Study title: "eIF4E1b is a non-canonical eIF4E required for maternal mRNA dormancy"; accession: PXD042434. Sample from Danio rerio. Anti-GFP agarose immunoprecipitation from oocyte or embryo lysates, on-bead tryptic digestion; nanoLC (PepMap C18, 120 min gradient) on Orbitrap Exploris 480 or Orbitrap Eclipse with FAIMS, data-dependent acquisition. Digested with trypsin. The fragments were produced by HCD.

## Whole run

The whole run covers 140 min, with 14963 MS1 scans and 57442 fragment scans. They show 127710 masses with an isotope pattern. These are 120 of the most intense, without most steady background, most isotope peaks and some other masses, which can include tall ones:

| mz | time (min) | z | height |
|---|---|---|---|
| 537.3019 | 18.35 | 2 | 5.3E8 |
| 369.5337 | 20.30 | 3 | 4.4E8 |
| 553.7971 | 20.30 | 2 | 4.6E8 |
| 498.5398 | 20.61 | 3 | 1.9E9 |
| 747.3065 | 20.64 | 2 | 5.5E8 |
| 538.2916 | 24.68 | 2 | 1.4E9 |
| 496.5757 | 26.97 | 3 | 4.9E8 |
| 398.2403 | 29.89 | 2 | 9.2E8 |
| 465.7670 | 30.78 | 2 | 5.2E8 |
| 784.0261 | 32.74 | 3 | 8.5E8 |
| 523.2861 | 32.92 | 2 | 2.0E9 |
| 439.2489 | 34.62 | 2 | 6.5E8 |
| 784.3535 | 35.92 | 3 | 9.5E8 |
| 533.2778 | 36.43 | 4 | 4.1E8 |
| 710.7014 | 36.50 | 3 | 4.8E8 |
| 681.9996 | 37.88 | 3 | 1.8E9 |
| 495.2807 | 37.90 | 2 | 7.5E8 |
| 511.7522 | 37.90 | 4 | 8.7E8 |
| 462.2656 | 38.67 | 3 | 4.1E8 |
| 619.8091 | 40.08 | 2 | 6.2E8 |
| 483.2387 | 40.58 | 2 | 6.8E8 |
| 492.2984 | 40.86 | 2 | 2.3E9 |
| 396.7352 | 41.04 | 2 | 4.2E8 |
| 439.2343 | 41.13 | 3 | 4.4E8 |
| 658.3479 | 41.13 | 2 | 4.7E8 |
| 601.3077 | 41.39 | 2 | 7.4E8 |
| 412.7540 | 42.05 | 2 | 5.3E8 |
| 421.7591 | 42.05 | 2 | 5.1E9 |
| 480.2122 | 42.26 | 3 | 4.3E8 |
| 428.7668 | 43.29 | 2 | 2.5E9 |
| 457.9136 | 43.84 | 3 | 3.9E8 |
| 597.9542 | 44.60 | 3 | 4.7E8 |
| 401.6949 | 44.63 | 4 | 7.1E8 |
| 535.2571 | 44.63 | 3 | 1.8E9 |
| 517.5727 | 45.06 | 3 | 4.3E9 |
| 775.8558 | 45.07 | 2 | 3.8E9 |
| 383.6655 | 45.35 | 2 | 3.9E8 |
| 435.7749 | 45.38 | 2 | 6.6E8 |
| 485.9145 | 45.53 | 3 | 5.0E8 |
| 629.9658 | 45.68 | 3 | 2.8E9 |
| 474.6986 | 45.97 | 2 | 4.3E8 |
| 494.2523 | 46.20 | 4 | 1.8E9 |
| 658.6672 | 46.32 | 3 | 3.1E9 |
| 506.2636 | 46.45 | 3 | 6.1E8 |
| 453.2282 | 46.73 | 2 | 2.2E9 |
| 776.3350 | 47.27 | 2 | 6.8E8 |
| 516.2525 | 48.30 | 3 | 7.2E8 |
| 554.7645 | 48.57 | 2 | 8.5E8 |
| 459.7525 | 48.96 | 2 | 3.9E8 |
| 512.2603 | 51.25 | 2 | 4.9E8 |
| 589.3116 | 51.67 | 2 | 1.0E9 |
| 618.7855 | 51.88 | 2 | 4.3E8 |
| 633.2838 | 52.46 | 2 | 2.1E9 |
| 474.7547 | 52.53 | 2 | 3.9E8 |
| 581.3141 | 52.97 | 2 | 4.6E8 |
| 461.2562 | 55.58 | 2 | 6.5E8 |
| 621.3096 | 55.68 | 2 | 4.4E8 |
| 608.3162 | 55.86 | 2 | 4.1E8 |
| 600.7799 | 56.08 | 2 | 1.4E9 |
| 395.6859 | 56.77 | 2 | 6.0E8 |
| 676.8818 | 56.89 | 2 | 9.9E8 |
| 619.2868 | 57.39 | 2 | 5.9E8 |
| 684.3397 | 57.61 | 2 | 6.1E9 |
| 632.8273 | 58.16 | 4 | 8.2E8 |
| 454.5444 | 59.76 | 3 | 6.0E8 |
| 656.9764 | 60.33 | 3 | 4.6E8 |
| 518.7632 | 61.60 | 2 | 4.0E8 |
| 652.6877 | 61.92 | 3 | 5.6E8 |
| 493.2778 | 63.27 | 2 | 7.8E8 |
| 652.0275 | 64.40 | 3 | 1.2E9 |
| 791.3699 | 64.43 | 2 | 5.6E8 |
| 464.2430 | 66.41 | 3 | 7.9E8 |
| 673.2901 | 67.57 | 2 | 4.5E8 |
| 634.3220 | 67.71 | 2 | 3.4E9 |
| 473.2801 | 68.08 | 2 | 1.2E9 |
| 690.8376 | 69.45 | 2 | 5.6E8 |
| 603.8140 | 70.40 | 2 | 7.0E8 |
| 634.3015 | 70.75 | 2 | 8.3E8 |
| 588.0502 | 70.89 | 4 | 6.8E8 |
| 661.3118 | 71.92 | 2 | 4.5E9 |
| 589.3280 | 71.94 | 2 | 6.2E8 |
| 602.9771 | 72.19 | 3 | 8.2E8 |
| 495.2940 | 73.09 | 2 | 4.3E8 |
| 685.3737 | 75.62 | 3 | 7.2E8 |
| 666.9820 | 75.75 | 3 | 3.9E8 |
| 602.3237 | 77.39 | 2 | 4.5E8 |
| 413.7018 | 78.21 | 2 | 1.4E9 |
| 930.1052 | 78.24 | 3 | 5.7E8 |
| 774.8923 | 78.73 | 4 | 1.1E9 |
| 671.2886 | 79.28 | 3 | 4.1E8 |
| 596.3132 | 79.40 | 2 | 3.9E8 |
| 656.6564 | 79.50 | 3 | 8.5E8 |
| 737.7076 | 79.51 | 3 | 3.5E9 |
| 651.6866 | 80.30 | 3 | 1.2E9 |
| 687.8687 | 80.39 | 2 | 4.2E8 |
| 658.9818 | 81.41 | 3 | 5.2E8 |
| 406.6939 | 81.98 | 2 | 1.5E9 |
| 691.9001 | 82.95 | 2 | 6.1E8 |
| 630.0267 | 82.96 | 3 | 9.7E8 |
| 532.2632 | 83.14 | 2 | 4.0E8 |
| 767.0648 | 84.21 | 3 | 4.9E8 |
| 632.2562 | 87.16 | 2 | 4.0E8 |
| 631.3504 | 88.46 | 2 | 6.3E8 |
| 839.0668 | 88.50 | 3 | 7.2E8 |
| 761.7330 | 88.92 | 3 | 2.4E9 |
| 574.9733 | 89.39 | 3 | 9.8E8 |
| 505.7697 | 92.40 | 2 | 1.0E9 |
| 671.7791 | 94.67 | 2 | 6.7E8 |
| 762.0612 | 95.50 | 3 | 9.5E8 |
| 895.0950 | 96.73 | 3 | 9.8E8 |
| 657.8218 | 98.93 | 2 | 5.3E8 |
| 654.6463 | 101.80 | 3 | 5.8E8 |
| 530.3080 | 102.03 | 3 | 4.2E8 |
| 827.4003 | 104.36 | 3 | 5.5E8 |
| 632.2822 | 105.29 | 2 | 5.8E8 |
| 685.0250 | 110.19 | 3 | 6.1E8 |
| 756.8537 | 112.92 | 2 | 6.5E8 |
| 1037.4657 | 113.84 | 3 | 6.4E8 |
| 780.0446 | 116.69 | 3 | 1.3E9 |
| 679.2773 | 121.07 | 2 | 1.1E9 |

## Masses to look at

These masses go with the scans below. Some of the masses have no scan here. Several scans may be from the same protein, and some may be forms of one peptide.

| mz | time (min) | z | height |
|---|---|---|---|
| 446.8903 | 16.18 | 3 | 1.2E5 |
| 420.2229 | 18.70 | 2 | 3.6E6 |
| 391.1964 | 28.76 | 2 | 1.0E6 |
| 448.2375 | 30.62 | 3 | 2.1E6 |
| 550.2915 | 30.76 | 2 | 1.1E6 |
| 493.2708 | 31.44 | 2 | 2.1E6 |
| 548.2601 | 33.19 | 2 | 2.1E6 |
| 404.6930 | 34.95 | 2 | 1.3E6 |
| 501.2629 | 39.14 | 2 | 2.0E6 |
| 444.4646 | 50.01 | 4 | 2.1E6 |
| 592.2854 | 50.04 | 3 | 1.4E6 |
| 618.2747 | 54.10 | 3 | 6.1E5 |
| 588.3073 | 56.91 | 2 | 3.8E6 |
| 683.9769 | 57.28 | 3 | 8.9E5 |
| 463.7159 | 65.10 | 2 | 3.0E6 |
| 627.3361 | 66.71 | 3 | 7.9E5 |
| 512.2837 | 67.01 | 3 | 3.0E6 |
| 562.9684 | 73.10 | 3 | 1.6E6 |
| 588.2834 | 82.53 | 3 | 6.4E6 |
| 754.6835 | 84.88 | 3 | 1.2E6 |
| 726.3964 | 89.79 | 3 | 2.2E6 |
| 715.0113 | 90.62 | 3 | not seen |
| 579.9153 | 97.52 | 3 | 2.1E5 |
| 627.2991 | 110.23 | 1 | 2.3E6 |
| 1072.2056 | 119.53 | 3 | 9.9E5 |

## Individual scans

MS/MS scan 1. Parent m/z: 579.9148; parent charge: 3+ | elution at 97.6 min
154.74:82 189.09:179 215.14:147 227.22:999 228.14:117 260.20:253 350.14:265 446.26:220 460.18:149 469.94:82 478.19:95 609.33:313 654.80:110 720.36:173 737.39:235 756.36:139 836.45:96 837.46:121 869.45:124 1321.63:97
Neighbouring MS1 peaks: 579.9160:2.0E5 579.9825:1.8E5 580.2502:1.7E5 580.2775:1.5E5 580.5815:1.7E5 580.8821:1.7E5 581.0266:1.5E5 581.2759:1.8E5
Rank 1: DTFNSC[+45.9877]GMVQYADIK, highly likely, 90%
From: Heterogeneous nuclear ribonucleoprotein M (hnrnpm, F1R2E0)
Assignments: 189.09: a2+ | 228.14: int. VQ | 260.20: y2+ | 350.14: int. YAD | 446.26: y4+ | 460.18: b4-H2O+ | 478.19: b4+ | 609.33: y5+ | 720.36: y6-NH3+ | 737.39: y6+ | 836.45: y7+

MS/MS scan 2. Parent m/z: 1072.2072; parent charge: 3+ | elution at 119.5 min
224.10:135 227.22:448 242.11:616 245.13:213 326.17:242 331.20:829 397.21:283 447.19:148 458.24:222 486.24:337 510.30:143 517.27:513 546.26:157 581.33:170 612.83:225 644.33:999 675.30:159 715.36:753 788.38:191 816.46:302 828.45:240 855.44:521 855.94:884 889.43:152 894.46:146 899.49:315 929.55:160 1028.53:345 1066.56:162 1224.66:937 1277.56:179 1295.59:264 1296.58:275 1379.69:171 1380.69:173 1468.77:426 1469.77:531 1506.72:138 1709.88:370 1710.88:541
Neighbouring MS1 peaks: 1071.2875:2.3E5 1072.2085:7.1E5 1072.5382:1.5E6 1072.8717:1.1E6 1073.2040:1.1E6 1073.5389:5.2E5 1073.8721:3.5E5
Rank 1: unassigned

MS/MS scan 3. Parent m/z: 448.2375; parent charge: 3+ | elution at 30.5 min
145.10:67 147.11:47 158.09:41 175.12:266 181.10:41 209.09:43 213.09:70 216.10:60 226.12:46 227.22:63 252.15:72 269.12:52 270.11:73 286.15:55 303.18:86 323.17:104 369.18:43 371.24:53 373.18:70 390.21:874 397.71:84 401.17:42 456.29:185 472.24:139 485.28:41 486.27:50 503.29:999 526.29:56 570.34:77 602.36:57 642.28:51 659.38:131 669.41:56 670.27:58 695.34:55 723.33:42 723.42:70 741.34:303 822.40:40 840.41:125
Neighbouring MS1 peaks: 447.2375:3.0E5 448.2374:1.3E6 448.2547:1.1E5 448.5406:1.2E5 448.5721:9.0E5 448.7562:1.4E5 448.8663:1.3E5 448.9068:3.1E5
Rank 1: VKEDPDGVISQR, almost certain, 99%
From: Heterogeneous nuclear ribonucleoprotein M (hnrnpm, F1R2E0)
Assignments: 158.09: y1-NH3+ | 175.12: y1+ | 213.09: int. DP | 216.10: int. SQ | 252.15: y4++ | 270.11: int. PDG | 286.15: y2-NH3+ | 303.18: y2+ | 369.18: int. PDGV | 390.21: y3+ | 472.24: b4+ | 485.28: y4-H2O+ | 486.27: y4-NH3+ | 503.29: y4+ | 602.36: y5+ | 659.38: y6+ | 723.33: b7-H2O+ | 741.34: b7+ | 822.40: b8-H2O+ | 840.41: b8+

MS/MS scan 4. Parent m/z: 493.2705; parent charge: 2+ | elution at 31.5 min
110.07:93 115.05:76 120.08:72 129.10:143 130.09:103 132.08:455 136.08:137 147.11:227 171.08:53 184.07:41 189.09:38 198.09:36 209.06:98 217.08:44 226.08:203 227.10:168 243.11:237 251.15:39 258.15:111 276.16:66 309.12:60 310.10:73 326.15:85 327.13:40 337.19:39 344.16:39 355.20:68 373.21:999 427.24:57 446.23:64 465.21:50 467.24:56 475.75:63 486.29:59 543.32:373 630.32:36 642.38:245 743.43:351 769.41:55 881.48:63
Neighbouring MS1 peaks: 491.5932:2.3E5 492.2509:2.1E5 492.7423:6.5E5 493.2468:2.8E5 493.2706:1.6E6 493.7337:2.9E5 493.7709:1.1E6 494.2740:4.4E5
Rank 1: NQTVGLPEK, almost certain, 99%
From: Glycogen [starch] synthase (gys1, Q7SYB8)
Assignments: 129.10: y1-H2O+ | 130.09: y1-NH3+ | 147.11: y1+ | 226.08: b2-NH3+ | 227.10: int. PE | 243.11: b2+ | 258.15: y2-H2O+ | 276.16: y2+ | 326.15: b3-H2O+ | 327.13: b3-NH3+ | 344.16: b3+ | 355.20: y3-H2O+ | 373.21: y3+ | 427.24: y8-H2O++ | 486.29: y4+ | 543.32: y5+ | 642.38: y6+ | 743.43: y7+

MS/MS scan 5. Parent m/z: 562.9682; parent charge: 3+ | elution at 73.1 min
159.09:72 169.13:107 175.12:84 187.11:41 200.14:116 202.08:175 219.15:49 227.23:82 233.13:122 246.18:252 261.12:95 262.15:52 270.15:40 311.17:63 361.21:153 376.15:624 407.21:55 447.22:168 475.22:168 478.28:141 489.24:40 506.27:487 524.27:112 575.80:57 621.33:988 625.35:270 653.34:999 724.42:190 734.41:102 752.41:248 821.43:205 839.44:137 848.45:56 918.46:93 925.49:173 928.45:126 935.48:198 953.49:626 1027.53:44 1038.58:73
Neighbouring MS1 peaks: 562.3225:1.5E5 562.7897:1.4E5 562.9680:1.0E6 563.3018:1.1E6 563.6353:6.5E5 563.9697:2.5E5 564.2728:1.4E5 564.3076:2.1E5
Rank 1: RYSVFVSNIPYDVK, almost certain, 99%
From: Heterogeneous nuclear ribonucleoprotein M (hnrnpm, F1R2E0)
Assignments: 187.11: int. SV | 202.08: int. SN | 233.13: int. PY-CO | 246.18: y2+ | 261.12: int. PY | 311.17: y5++ | 361.21: y3+ | 376.15: int. PYD | 407.21: b3+ | 475.22: int. PYDV | 478.28: a4+ | 489.24: b4-NH3+ | 506.27: b4+ | 524.27: y4+ | 621.33: y5+ | 625.35: a5+ | 653.34: b5+ | 724.42: a6+ | 734.41: y6+ | 752.41: b6+ | 821.43: b7-H2O+ | 839.44: b7+ | 848.45: y7+ | 918.46: y8-NH3+ | 925.49: a8+ | 935.48: y8+ | 953.49: b8+

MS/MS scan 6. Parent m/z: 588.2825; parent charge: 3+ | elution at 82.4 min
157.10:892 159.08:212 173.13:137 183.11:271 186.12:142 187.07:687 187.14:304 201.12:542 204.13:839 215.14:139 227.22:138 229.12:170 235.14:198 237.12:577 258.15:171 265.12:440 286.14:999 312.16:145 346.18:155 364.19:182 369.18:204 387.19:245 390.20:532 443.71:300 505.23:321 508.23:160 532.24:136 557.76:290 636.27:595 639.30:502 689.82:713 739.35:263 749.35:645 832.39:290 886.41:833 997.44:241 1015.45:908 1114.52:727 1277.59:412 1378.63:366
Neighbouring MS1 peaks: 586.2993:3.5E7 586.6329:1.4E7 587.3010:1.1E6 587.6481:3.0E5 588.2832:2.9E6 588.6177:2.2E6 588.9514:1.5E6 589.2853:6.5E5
Rank 1: VGEVTYVEHLMDGEGK, almost certain, 99%
From: Heterogeneous nuclear ribonucleoprotein M (hnrnpm, F1R2E0)
Assignments: 157.10: b2+ | 159.08: int. GE-CO | 173.13: int. VT-CO | 183.11: int. VT-H2O | 186.12: y2-H2O+ | 187.07: int. GE | 201.12: int. VT | 204.13: y2+ | 229.12: int. EV | 237.12: int. TY-CO | 258.15: a3+ | 265.12: int. TY | 286.14: b3+ | 346.18: int. VTY-H2O | 364.19: int. VTY | 387.19: int. GEVT | 390.20: y4+ | 443.71: y8++ | 505.23: y5+ | 508.23: y9++ | 557.76: y10++ | 636.27: y6+ | 639.30: y11++ | 689.82: y12++ | 739.35: y13++ | 749.35: y7+ | 832.39: y15++ | 886.41: y8+ | 997.44: y9-H2O+ | 1015.45: y9+ | 1114.52: y10+ | 1277.59: y11+ | 1378.63: y12+

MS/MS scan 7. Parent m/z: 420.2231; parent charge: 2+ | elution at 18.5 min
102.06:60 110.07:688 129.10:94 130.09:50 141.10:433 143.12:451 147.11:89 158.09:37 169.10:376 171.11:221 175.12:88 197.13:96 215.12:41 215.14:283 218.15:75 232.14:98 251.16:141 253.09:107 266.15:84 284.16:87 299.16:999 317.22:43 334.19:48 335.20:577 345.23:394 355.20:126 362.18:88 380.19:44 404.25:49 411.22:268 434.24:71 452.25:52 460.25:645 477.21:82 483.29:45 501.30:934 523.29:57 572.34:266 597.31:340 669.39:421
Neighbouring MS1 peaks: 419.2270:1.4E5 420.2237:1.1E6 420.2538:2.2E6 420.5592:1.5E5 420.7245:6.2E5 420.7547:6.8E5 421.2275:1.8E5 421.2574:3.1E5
Rank 1: ELHDLGR, almost certain, 99%
From: E2 ubiquitin-conjugating enzyme (ube2d2, Q7ZUK1)
Assignments: 102.06: a1+ | 110.07: immonium H | 158.09: y1-NH3+ | 175.12: y1+ | 215.12: y2-NH3+ | 215.14: a2+ | 232.14: y2+ | 253.09: int. HD | 299.16: y5++ | 345.23: y3+ | 362.18: b3-H2O+ | 380.19: b3+ | 411.22: p-H2O++ | 460.25: y4+ | 477.21: b4-H2O+ | 597.31: y5+
Probably mixed in: VAPAPSVAK, charge 2, m/z 420.25; its peaks: 147.11: y1+ | 171.11: b2+ | 218.15: y2+ | 317.22: y3+ | 404.25: y4+ | 501.30: y5+ | 523.29: b6+ | 572.34: y6+ | 669.39: y7+

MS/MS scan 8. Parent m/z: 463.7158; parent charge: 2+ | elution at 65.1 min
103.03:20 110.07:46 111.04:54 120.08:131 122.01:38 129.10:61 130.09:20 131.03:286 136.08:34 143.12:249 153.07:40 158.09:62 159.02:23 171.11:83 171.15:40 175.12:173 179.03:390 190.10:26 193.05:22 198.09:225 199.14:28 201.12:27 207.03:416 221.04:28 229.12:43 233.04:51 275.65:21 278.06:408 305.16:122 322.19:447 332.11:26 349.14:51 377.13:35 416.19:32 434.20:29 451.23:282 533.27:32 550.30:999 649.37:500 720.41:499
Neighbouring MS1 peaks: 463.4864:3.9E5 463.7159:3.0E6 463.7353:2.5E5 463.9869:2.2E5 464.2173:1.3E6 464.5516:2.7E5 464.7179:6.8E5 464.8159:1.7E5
Rank 1: GC[+45.9877]AVVEFR, highly likely, 90%
From: Heterogeneous nuclear ribonucleoprotein M (hnrnpm, F1R2E0)
Assignments: 120.08: immonium F | 143.12: int. AV-CO | 158.09: y1-NH3+ | 171.11: int. AV | 171.15: int. VV-CO | 175.12: y1+ | 179.03: a2+ | 193.05: int. C[+45.9877]A-CO | 199.14: int. VV | 201.12: int. VE-CO | 207.03: b2+ | 221.04: int. C[+45.9877]A | 229.12: int. VE | 275.65: y4++ | 278.06: b3+ | 305.16: y2-NH3+ | 322.19: y2+ | 349.14: a4+ | 377.13: b4+ | 434.20: y3-NH3+ | 451.23: y3+ | 533.27: y4-NH3+ | 550.30: y4+ | 649.37: y5+ | 720.41: y6+

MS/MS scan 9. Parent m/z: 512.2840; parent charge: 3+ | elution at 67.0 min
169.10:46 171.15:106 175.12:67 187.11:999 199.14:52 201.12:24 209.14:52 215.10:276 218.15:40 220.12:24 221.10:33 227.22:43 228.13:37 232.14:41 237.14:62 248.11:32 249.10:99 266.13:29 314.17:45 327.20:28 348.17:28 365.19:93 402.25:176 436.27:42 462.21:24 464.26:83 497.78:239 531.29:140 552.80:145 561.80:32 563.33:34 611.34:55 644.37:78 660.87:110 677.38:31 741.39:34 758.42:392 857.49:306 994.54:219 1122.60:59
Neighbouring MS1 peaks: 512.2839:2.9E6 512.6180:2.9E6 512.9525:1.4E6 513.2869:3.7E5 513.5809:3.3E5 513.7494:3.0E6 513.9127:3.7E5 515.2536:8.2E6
Rank 1: DVVVQHVNIEGLGR, almost certain, 99%
From: Sorting and assembly machinery component 50 homolog B (samm50b, Q5U3I0)
Assignments: 171.15: int. VV-CO | 175.12: y1+ | 187.11: a2+ | 199.14: int. VV | 209.14: int. HV-CO | 215.10: b2+ | 228.13: int. VQ | 232.14: y2+ | 237.14: int. HV | 266.13: int. QH | 314.17: b3+ | 327.20: int. VVQ | 365.19: int. VQH | 402.25: y4+ | 464.26: int. VVQH | 497.78: y9++ | 531.29: y5+ | 552.80: y10-H2O++ | 561.80: y10++ | 611.34: y11++ | 644.37: y6+ | 660.87: y12++ | 741.39: y7-NH3+ | 758.42: y7+ | 857.49: y8+ | 994.54: y9+ | 1122.60: y10+

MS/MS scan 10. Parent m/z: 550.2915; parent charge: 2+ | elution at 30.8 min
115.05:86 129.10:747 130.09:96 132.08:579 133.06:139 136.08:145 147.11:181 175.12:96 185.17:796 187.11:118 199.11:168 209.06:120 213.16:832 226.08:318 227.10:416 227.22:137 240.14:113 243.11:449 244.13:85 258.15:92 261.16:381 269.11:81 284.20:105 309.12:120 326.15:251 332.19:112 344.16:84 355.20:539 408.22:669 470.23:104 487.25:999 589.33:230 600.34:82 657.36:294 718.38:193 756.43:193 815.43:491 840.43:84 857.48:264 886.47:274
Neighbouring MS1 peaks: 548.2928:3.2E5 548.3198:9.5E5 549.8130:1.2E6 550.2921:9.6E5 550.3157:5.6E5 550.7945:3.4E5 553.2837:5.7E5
Compared with scan 4, this peptide measures about 114.04 Da heavier. Recurring here: scan 4's b2+ and b3+. Shifted by that mass: scan 4's y1+ to 261.16 (y2+ here), y3+ to 487.25 (y4+ here), y4+ to 600.34 (y5+ here), y5+ to 657.36 (y6+ here), y6+ to 756.43 (y7+ here).
Rank 1: NQTVGLPEKN, almost certain, 99%
From: Glycogen [starch] synthase (gys1, Q7SYB8)
Assignments: 115.05: y1-H2O+ | 133.06: y1+ | 226.08: b2-NH3+ | 240.14: int. TVG-H2O | 243.11: b2+ | 244.13: y2-NH3+ | 258.15: int. TVG | 261.16: y2+ | 326.15: b3-H2O+ | 344.16: b3+ | 355.20: int. PEK | 470.23: y4-NH3+ | 487.25: y4+ | 600.34: y5+ | 657.36: y6+ | 756.43: y7+ | 857.48: y8+

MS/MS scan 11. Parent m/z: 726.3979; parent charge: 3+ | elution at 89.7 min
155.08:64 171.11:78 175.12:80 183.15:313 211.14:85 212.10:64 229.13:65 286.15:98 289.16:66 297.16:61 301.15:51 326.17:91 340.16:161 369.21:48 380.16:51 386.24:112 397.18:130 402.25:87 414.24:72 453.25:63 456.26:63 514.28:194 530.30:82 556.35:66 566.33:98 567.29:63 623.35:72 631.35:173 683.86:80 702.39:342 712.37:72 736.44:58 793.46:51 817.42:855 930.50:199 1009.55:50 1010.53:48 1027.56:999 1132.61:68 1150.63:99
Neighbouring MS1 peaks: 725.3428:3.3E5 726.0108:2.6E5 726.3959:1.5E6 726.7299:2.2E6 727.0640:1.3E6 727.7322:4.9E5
Rank 1: GLSGVGLGLGPGGQPIDATQLNR, almost certain, 99%
From: Heterogeneous nuclear ribonucleoprotein M (hnrnpm, F1R2E0)
Assignments: 155.08: int. GP | 171.11: b2+ | 175.12: y1+ | 183.15: int. PI-CO | 211.14: int. PI | 212.10: int. GPG | 289.16: y2+ | 297.16: b4-H2O+ | 301.15: int. ATQ | 326.17: int. PID | 340.16: int. PGGQ | 386.24: a5+ | 402.25: y3+ | 414.24: b5+ | 453.25: b6-H2O+ | 514.28: y9++ | 530.30: y4+ | 566.33: b7-H2O+ | 623.35: b8-H2O+ | 631.35: y5+ | 683.86: y13++ | 702.39: y6+ | 712.37: y14++ | 736.44: b9-H2O+ | 793.46: b10-H2O+ | 817.42: y7+ | 930.50: y8+ | 1009.55: y9-H2O+ | 1010.53: y9-NH3+ | 1027.56: y9+ | 1132.61: b14-H2O+ | 1150.63: b14+

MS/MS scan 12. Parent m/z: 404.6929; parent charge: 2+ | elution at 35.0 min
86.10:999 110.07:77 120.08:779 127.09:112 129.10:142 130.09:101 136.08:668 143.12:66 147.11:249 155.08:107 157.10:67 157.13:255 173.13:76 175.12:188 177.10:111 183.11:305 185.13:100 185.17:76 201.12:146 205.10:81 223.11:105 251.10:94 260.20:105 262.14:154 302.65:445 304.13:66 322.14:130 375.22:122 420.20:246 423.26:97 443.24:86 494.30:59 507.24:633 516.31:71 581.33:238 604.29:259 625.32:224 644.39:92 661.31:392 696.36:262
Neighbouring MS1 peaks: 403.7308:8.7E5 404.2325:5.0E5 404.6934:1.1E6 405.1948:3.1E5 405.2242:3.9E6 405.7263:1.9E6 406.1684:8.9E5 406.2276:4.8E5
Rank 1: FGPSGMGR, almost certain, 99%
From: Heterogeneous nuclear ribonucleoprotein M (hnrnpm, F1R2E0)
Assignments: 120.08: immonium F | 175.12: y1+ | 177.10: a2+ | 205.10: b2+ | 302.65: y6++ | 420.20: y4+ | 507.24: y5+ | 604.29: y6+ | 661.31: y7+

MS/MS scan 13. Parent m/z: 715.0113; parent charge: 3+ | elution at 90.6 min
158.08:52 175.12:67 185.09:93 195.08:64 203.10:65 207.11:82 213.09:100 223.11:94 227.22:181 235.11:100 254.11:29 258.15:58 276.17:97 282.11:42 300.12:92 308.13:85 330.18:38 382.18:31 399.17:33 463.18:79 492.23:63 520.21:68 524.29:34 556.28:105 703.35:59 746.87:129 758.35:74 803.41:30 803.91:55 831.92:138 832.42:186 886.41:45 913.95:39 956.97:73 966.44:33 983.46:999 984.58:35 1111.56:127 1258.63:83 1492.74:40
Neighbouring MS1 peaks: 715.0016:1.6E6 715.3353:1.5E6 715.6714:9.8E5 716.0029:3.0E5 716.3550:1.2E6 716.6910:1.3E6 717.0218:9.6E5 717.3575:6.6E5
Rank 1: ETSYGLSFFKPQSGYFER, almost certain, 99%
From: Sorting and assembly machinery component 50 homolog B (samm50b, Q5U3I0)
Assignments: 175.12: y1+ | 203.10: a2+ | 207.11: int. SF-CO | 213.09: b2-H2O+ | 235.11: int. SF | 258.15: int. GLS | 276.17: int. FK | 300.12: b3-H2O+ | 308.13: int. SYG | 382.18: int. SFF | 463.18: b4-H2O+ | 492.23: y8++ | 520.21: b5-H2O+ | 556.28: y9++ | 703.35: y11++ | 746.87: y12++ | 758.35: y6+ | 803.41: y13++ | 803.91: y13++ M+1 | 831.92: y14++ | 832.42: y14++ M+1 | 886.41: y7+ | 956.97: y16++ | 966.44: y8-NH3+ | 983.46: y8+ | 1111.56: y9+ | 1258.63: y10+ | 1492.74: y12+

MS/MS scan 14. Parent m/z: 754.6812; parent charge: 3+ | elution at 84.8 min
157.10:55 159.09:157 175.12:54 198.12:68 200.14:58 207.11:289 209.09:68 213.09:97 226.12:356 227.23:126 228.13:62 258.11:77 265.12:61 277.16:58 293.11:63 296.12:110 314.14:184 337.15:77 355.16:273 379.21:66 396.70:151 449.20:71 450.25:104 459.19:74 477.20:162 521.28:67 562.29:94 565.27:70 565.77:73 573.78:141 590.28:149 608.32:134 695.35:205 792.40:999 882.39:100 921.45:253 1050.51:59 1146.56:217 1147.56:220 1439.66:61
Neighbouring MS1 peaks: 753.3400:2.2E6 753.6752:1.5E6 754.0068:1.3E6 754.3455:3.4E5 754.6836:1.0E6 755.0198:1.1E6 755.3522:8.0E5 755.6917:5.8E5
Rank 1: AYPDTYIYEPQEPSSAAGFR, highly likely, 90%
From: Glycogen [starch] synthase (gys1, Q7SYB8)
Assignments: 175.12: y1+ | 198.12: int. PQ-CO | 207.11: a2+ | 213.09: int. PD | 226.12: int. PQ | 258.11: int. QE | 265.12: int. TY | 277.16: int. YI | 293.11: int. YE | 296.12: int. PDT-H2O | 314.14: int. PDT | 337.15: int. EPQ-H2O | 355.16: int. EPQ | 379.21: y3+ | 396.70: y8++ | 450.25: y4+ | 477.20: int. YPDT | 521.28: y5+ | 565.27: y11-NH3++ | 565.77: y11-NH3++ M+1 | 573.78: y11++ | 590.28: int. PDTYI | 608.32: y6+ | 695.35: y7+ | 792.40: y8+ | 921.45: y9+ | 1146.56: y11+ | 1147.56: y11+ M+1

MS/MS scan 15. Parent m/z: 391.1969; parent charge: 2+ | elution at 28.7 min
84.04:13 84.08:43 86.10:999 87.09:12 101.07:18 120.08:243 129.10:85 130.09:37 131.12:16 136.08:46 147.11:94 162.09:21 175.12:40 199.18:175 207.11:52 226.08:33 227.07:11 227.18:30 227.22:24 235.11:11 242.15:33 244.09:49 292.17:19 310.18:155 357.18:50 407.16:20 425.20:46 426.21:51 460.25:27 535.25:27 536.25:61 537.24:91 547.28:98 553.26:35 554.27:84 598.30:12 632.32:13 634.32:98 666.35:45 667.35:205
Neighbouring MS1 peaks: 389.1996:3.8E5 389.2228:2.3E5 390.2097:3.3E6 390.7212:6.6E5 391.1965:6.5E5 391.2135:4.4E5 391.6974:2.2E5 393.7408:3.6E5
Rank 1: FSSGLDR, almost certain, 98%
From: Heterogeneous nuclear ribonucleoprotein M (hnrnpm, F1R2E0)
Assignments: 86.10: immonium L/I | 120.08: immonium F | 175.12: y1+ | 207.11: a2+ | 235.11: b2+ | 460.25: y4+ | 547.28: y5+ | 634.32: y6+

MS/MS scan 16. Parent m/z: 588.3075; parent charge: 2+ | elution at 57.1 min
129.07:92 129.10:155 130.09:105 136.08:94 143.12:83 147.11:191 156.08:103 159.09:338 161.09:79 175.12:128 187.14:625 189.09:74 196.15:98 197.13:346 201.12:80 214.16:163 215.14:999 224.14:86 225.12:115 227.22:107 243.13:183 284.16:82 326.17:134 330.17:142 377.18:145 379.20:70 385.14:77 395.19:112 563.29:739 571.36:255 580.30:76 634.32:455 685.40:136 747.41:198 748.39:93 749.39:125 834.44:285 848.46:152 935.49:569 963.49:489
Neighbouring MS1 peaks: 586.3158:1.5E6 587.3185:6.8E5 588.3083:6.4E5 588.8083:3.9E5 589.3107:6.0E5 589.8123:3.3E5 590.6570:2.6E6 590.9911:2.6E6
Rank 1: QLWDTAQSVK, about even, 60%
From: Glycogen [starch] synthase (gys1, Q7SYB8), if the peptide is right
Assignments: 129.10: y1-H2O+ | 130.09: y1-NH3+ | 147.11: y1+ | 159.09: immonium W | 214.16: a2+ | 224.14: b2-H2O+ | 225.12: b2-NH3+ | 748.39: y7+

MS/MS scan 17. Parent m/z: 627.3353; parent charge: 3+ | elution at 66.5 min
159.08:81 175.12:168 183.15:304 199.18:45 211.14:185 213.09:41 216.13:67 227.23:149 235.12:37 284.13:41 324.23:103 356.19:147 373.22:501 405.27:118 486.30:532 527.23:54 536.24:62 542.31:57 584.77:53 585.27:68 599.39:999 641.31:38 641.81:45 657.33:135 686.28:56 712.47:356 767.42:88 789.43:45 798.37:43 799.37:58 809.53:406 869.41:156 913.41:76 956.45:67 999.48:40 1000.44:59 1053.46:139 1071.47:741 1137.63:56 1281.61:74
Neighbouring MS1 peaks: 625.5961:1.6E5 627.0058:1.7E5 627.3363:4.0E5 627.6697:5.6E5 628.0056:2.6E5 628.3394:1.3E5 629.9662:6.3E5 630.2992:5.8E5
Rank 1: ASNLRDPDSDPLLIPTR, almost certain, 99%
From: Proteasome inhibitor PI31 subunit (psmf1, A0A0R4II16)
Assignments: 159.08: b2+ | 175.12: y1+ | 183.15: int. PL-CO | 211.14: int. PL | 213.09: int. DP | 324.23: int. PLL | 356.19: y3-NH3+ | 373.22: y3+ | 405.27: y7++ | 486.30: y4+ | 527.23: b10-H2O++ | 536.24: b10++ | 542.31: b5+ | 584.77: b11++ | 585.27: b11++ M+1 | 599.39: y5+ | 641.31: b12++ | 641.81: b12++ M+1 | 657.33: b6+ | 712.47: y6+ | 809.53: y7+ | 869.41: b8+ | 956.45: b9+ | 1053.46: b10-H2O+ | 1071.47: b10+ | 1281.61: b12+

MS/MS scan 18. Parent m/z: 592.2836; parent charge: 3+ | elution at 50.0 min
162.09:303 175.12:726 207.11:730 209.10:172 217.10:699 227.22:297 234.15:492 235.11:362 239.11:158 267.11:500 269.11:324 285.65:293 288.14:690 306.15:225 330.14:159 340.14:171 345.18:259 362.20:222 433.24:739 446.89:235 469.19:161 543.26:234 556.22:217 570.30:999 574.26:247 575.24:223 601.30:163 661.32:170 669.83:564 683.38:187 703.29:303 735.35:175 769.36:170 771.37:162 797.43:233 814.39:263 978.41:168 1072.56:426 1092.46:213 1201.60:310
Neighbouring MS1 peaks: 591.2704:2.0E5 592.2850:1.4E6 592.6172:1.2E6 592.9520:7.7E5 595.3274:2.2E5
Rank 1: FSAMHEFQNLHAQSK, almost certain, 99%
From: Glycogen [starch] synthase (gys1, Q7SYB8)
Assignments: 207.11: a2+ | 209.10: int. HA | 217.10: b2-H2O+ | 234.15: y2+ | 235.11: b2+ | 239.11: int. HE-CO | 267.11: int. HE | 269.11: int. MH | 285.65: y5++ | 288.14: b3-H2O+ | 306.15: b3+ | 340.14: int. AMH | 345.18: y3-NH3+ | 362.20: y3+ | 433.24: y4+ | 469.19: int. AMHE | 543.26: y14+++ | 570.30: y5+ | 601.30: y10++ | 661.32: y11-NH3++ | 669.83: y11++ | 683.38: y6+ | 703.29: b6+ | 735.35: y12++ | 797.43: y7+ | 814.39: y14++ | 978.41: b8+ | 1072.56: y9+ | 1092.46: b9+ | 1201.60: y10+

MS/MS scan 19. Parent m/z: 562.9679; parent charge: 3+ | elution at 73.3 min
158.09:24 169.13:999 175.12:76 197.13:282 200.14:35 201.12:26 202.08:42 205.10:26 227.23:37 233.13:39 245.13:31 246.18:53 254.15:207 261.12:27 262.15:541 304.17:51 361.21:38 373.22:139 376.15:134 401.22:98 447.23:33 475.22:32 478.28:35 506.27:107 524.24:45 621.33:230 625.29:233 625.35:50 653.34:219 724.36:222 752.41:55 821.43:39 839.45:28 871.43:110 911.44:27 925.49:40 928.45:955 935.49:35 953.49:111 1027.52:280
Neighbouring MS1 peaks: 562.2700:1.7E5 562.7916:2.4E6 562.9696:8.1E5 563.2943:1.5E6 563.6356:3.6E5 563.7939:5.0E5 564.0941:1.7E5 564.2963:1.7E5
The same precursor as scan 5 and at about the same time. Shared peaks include scan 5's b5+, b6+, b7+, b8+, y2+, y3+, y5+ and y8+.
Rank 1: RYSVFVSNIPYDVK, almost certain, 99%
From: Heterogeneous nuclear ribonucleoprotein M (hnrnpm, F1R2E0)
Assignments: 245.13: b4-NH3++ | 246.18: y2+ | 361.21: y3+ | 478.28: a4+ | 506.27: b4+ | 621.33: y5+ | 625.35: a5+ | 653.34: b5+ | 752.41: b6+ | 821.43: b7-H2O+ | 839.45: b7+ | 925.49: a8+ | 935.49: y8+ | 953.49: b8+

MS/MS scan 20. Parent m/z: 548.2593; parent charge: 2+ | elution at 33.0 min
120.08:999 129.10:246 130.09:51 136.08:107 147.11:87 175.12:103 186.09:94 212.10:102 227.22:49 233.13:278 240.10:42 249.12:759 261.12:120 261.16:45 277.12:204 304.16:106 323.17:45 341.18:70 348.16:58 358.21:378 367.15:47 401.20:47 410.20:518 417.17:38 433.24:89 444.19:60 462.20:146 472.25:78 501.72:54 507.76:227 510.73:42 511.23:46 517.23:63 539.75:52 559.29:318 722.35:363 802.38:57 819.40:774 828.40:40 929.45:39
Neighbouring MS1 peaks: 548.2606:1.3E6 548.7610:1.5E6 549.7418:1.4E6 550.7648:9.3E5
Rank 1: FEPYSNPNK, almost certain, 99%
From: Heterogeneous nuclear ribonucleoprotein M (hnrnpm, F1R2E0)
Assignments: 120.08: immonium F | 129.10: y1-H2O+ | 130.09: y1-NH3+ | 136.08: immonium Y | 147.11: y1+ | 212.10: int. NP | 233.13: int. PY-CO | 249.12: a2+ | 261.12: int. PY | 261.16: y2+ | 277.12: b2+ | 341.18: y3-NH3+ | 348.16: int. PYS | 358.21: y3+ | 401.20: y7-H2O++ | 410.20: y7++ | 462.20: int. PYSN | 472.25: y4+ | 559.29: y5+ | 722.35: y6+ | 802.38: y7-NH3+ | 819.40: y7+

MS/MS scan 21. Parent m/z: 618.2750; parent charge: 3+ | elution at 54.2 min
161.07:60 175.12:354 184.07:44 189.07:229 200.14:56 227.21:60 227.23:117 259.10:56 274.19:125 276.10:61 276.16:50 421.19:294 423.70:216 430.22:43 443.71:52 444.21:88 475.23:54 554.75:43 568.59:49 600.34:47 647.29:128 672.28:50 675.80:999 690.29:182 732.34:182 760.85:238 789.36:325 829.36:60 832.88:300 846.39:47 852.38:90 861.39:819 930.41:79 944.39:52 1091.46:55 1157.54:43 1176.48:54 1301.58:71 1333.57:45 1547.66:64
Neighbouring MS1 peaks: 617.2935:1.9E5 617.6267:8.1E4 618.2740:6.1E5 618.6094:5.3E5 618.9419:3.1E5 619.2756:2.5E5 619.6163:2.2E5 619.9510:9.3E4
Rank 1: MGSGGIGGQFDRPGDMDR, almost certain, 99%
From: Heterogeneous nuclear ribonucleoprotein M (hnrnpm, F1R2E0)
Assignments: 161.07: a2+ | 175.12: y1+ | 189.07: b2+ | 259.10: int. GSGG | 276.10: b3+ | 421.19: y3+ | 423.70: y7++ | 554.75: y9++ | 647.29: y11++ | 672.28: y6-H2O+ | 675.80: y12++ | 690.29: y6+ | 732.34: y13++ | 760.85: y14++ | 789.36: y15++ | 829.36: y7-NH3+ | 832.88: y16++ | 846.39: y7+ | 852.38: y17-H2O++ | 861.39: y17++ | 944.39: y8-NH3+ | 1091.46: y9-NH3+ | 1333.57: y12-NH3+

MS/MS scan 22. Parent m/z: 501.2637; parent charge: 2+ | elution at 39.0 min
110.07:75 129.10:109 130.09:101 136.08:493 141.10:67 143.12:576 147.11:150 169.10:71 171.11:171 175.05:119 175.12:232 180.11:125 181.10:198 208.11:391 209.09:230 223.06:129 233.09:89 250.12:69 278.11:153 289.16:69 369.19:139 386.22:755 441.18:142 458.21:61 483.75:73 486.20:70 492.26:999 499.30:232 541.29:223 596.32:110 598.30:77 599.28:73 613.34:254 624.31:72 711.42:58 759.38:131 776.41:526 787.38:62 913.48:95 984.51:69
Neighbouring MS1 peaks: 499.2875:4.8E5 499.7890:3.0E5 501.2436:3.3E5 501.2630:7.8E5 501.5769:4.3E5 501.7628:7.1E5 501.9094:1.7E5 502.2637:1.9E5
Rank 1: QPYNLPNR, almost certain, 99%
From: Glycogen [starch] synthase (gys1, Q7SYB8)
Assignments: 136.08: immonium Y | 175.12: y1+ | 208.11: b2-H2O+ | 209.09: b2-NH3+ | 250.12: int. YN-CO | 278.11: int. YN | 289.16: y2+ | 369.19: y3-NH3+ | 386.22: y3+ | 486.20: b4-NH3+ | 492.26: p-H2O++ | 499.30: y4+ | 596.32: y5-NH3+ | 598.30: b5-H2O+ | 599.28: b5-NH3+ | 613.34: y5+ | 759.38: y6-NH3+ | 776.41: y6+

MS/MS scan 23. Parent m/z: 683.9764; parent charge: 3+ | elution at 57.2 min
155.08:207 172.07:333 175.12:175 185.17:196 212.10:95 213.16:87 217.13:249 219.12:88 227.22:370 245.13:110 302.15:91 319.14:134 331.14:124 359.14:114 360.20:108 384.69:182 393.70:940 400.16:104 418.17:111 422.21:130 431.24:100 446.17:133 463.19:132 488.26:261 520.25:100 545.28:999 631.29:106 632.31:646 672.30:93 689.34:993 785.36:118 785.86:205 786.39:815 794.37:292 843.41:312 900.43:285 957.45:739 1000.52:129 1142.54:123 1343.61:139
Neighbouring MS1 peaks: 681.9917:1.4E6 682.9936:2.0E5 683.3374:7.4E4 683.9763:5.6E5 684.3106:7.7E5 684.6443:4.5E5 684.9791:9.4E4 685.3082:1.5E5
Rank 1: GNFGSPFGGSGQGGGPGSGGANAR, almost certain, 99%
From: Heterogeneous nuclear ribonucleoprotein M (hnrnpm, F1R2E0)
Assignments: 155.08: int. GP | 172.07: b2+ | 175.12: y1+ | 212.10: int. GGP | 217.13: int. PF-CO | 245.13: int. PF | 302.15: int. PFG | 319.14: b3+ | 359.14: b4-NH3+ | 360.20: y3+ | 384.69: y9-H2O++ | 393.70: y9++ | 422.21: y10++ | 431.24: y4+ | 446.17: b5-NH3+ | 463.19: b5+ | 488.26: y5+ | 545.28: y6+ | 632.31: y7+ | 672.30: y17++ | 689.34: y8+ | 785.36: y19-H2O++ | 785.86: y19-NH3++ | 786.39: y9+ | 794.37: y19++ | 843.41: y10+ | 900.43: y11+ | 957.45: y12+ | 1142.54: y14+ | 1343.61: y17+

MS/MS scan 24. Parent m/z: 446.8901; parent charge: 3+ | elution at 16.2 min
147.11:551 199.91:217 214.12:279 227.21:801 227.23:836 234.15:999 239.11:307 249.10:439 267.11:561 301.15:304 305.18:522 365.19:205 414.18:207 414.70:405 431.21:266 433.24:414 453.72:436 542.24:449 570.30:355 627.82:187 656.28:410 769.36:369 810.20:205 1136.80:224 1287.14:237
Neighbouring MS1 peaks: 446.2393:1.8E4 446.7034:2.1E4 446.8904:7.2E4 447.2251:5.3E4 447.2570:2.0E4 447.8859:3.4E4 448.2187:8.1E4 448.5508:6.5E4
Against scan 18, the neutral mass is about 436.18 Da lighter. The peaks in common include scan 18's y2+, y4+ and y5+. Moved by the same mass: that scan's b6+ to 267.11 (b2+ here), b8+ to 542.24 (b4+ here), b9+ to 656.28 (b5+ here).
Rank 1: HEFQNLHAQSK, almost certain, 99%
From: Glycogen [starch] synthase (gys1, Q7SYB8)
Assignments: 147.11: y1+ | 234.15: y2+ | 239.11: a2+ | 249.10: b2-H2O+ | 267.11: b2+ | 414.18: b3+ | 433.24: y4+ | 453.72: b7++ | 542.24: b4+ | 570.30: y5+ | 656.28: b5+ | 769.36: b6+

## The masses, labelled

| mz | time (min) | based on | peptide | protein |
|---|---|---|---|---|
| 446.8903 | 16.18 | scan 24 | HEFQNLHAQSK | gys1 |
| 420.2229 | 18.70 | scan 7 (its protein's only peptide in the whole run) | ELHDLGR | ube2d2 (rests on one peptide) |
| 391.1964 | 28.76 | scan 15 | FSSGLDR | hnrnpm |
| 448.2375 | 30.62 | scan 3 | VKEDPDGVISQR | hnrnpm |
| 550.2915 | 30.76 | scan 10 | NQTVGLPEKN | gys1 |
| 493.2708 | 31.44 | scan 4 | NQTVGLPEK | gys1 |
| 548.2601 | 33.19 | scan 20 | FEPYSNPNK | hnrnpm |
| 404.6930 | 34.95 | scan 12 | FGPSGMGR | hnrnpm |
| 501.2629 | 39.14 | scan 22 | QPYNLPNR | gys1 |
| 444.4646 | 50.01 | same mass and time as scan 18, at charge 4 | FSAMHEFQNLHAQSK | gys1 |
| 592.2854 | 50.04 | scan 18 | FSAMHEFQNLHAQSK | gys1 |
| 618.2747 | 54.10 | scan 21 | MGSGGIGGQFDRPGDMDR | hnrnpm |
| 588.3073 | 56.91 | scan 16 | QLWDTAQSVK (uncertain) | gys1, if the peptide is right |
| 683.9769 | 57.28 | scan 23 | GNFGSPFGGSGQGGGPGSGGANAR | hnrnpm |
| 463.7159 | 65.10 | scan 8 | GC[+45.9877]AVVEFR | hnrnpm |
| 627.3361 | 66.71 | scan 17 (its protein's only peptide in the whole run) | ASNLRDPDSDPLLIPTR | psmf1 (rests on one peptide) |
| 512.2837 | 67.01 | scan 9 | DVVVQHVNIEGLGR | samm50b |
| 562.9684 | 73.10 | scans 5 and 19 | RYSVFVSNIPYDVK | hnrnpm |
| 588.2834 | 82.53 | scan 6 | VGEVTYVEHLMDGEGK | hnrnpm |
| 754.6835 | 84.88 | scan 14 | AYPDTYIYEPQEPSSAAGFR | gys1 |
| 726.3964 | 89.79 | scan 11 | GLSGVGLGLGPGGQPIDATQLNR | hnrnpm |
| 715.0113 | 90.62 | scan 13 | ETSYGLSFFKPQSGYFER | samm50b |
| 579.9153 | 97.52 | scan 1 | DTFNSC[+45.9877]GMVQYADIK | hnrnpm |
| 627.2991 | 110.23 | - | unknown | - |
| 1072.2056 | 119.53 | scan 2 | unknown | - |

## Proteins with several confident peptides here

- Scans 1, 3, 5, 6, 8, 11, 12, 15, 19, 20, 21 and 23: 11 peptides of Heterogeneous nuclear ribonucleoprotein M (hnrnpm, F1R2E0). These scans cover residues 38-60, 72-87, 90-97, 121-132, 329-351, 395-402, 580-586, 594-635 and 656-670 of its 715 residues.
- Scans 4, 10, 14, 18, 22 and 24: 6 peptides of Glycogen [starch] synthase (gys1, Q7SYB8). These scans cover residues 287-301, 616-635, 681-688 and 691-700 of its 700 residues. Scan 16 may belong here too.
- Scans 9 and 13: 2 peptides of Sorting and assembly machinery component 50 homolog B (samm50b, Q5U3I0). These scans cover residues 44-57 and 169-186 of its 469 residues.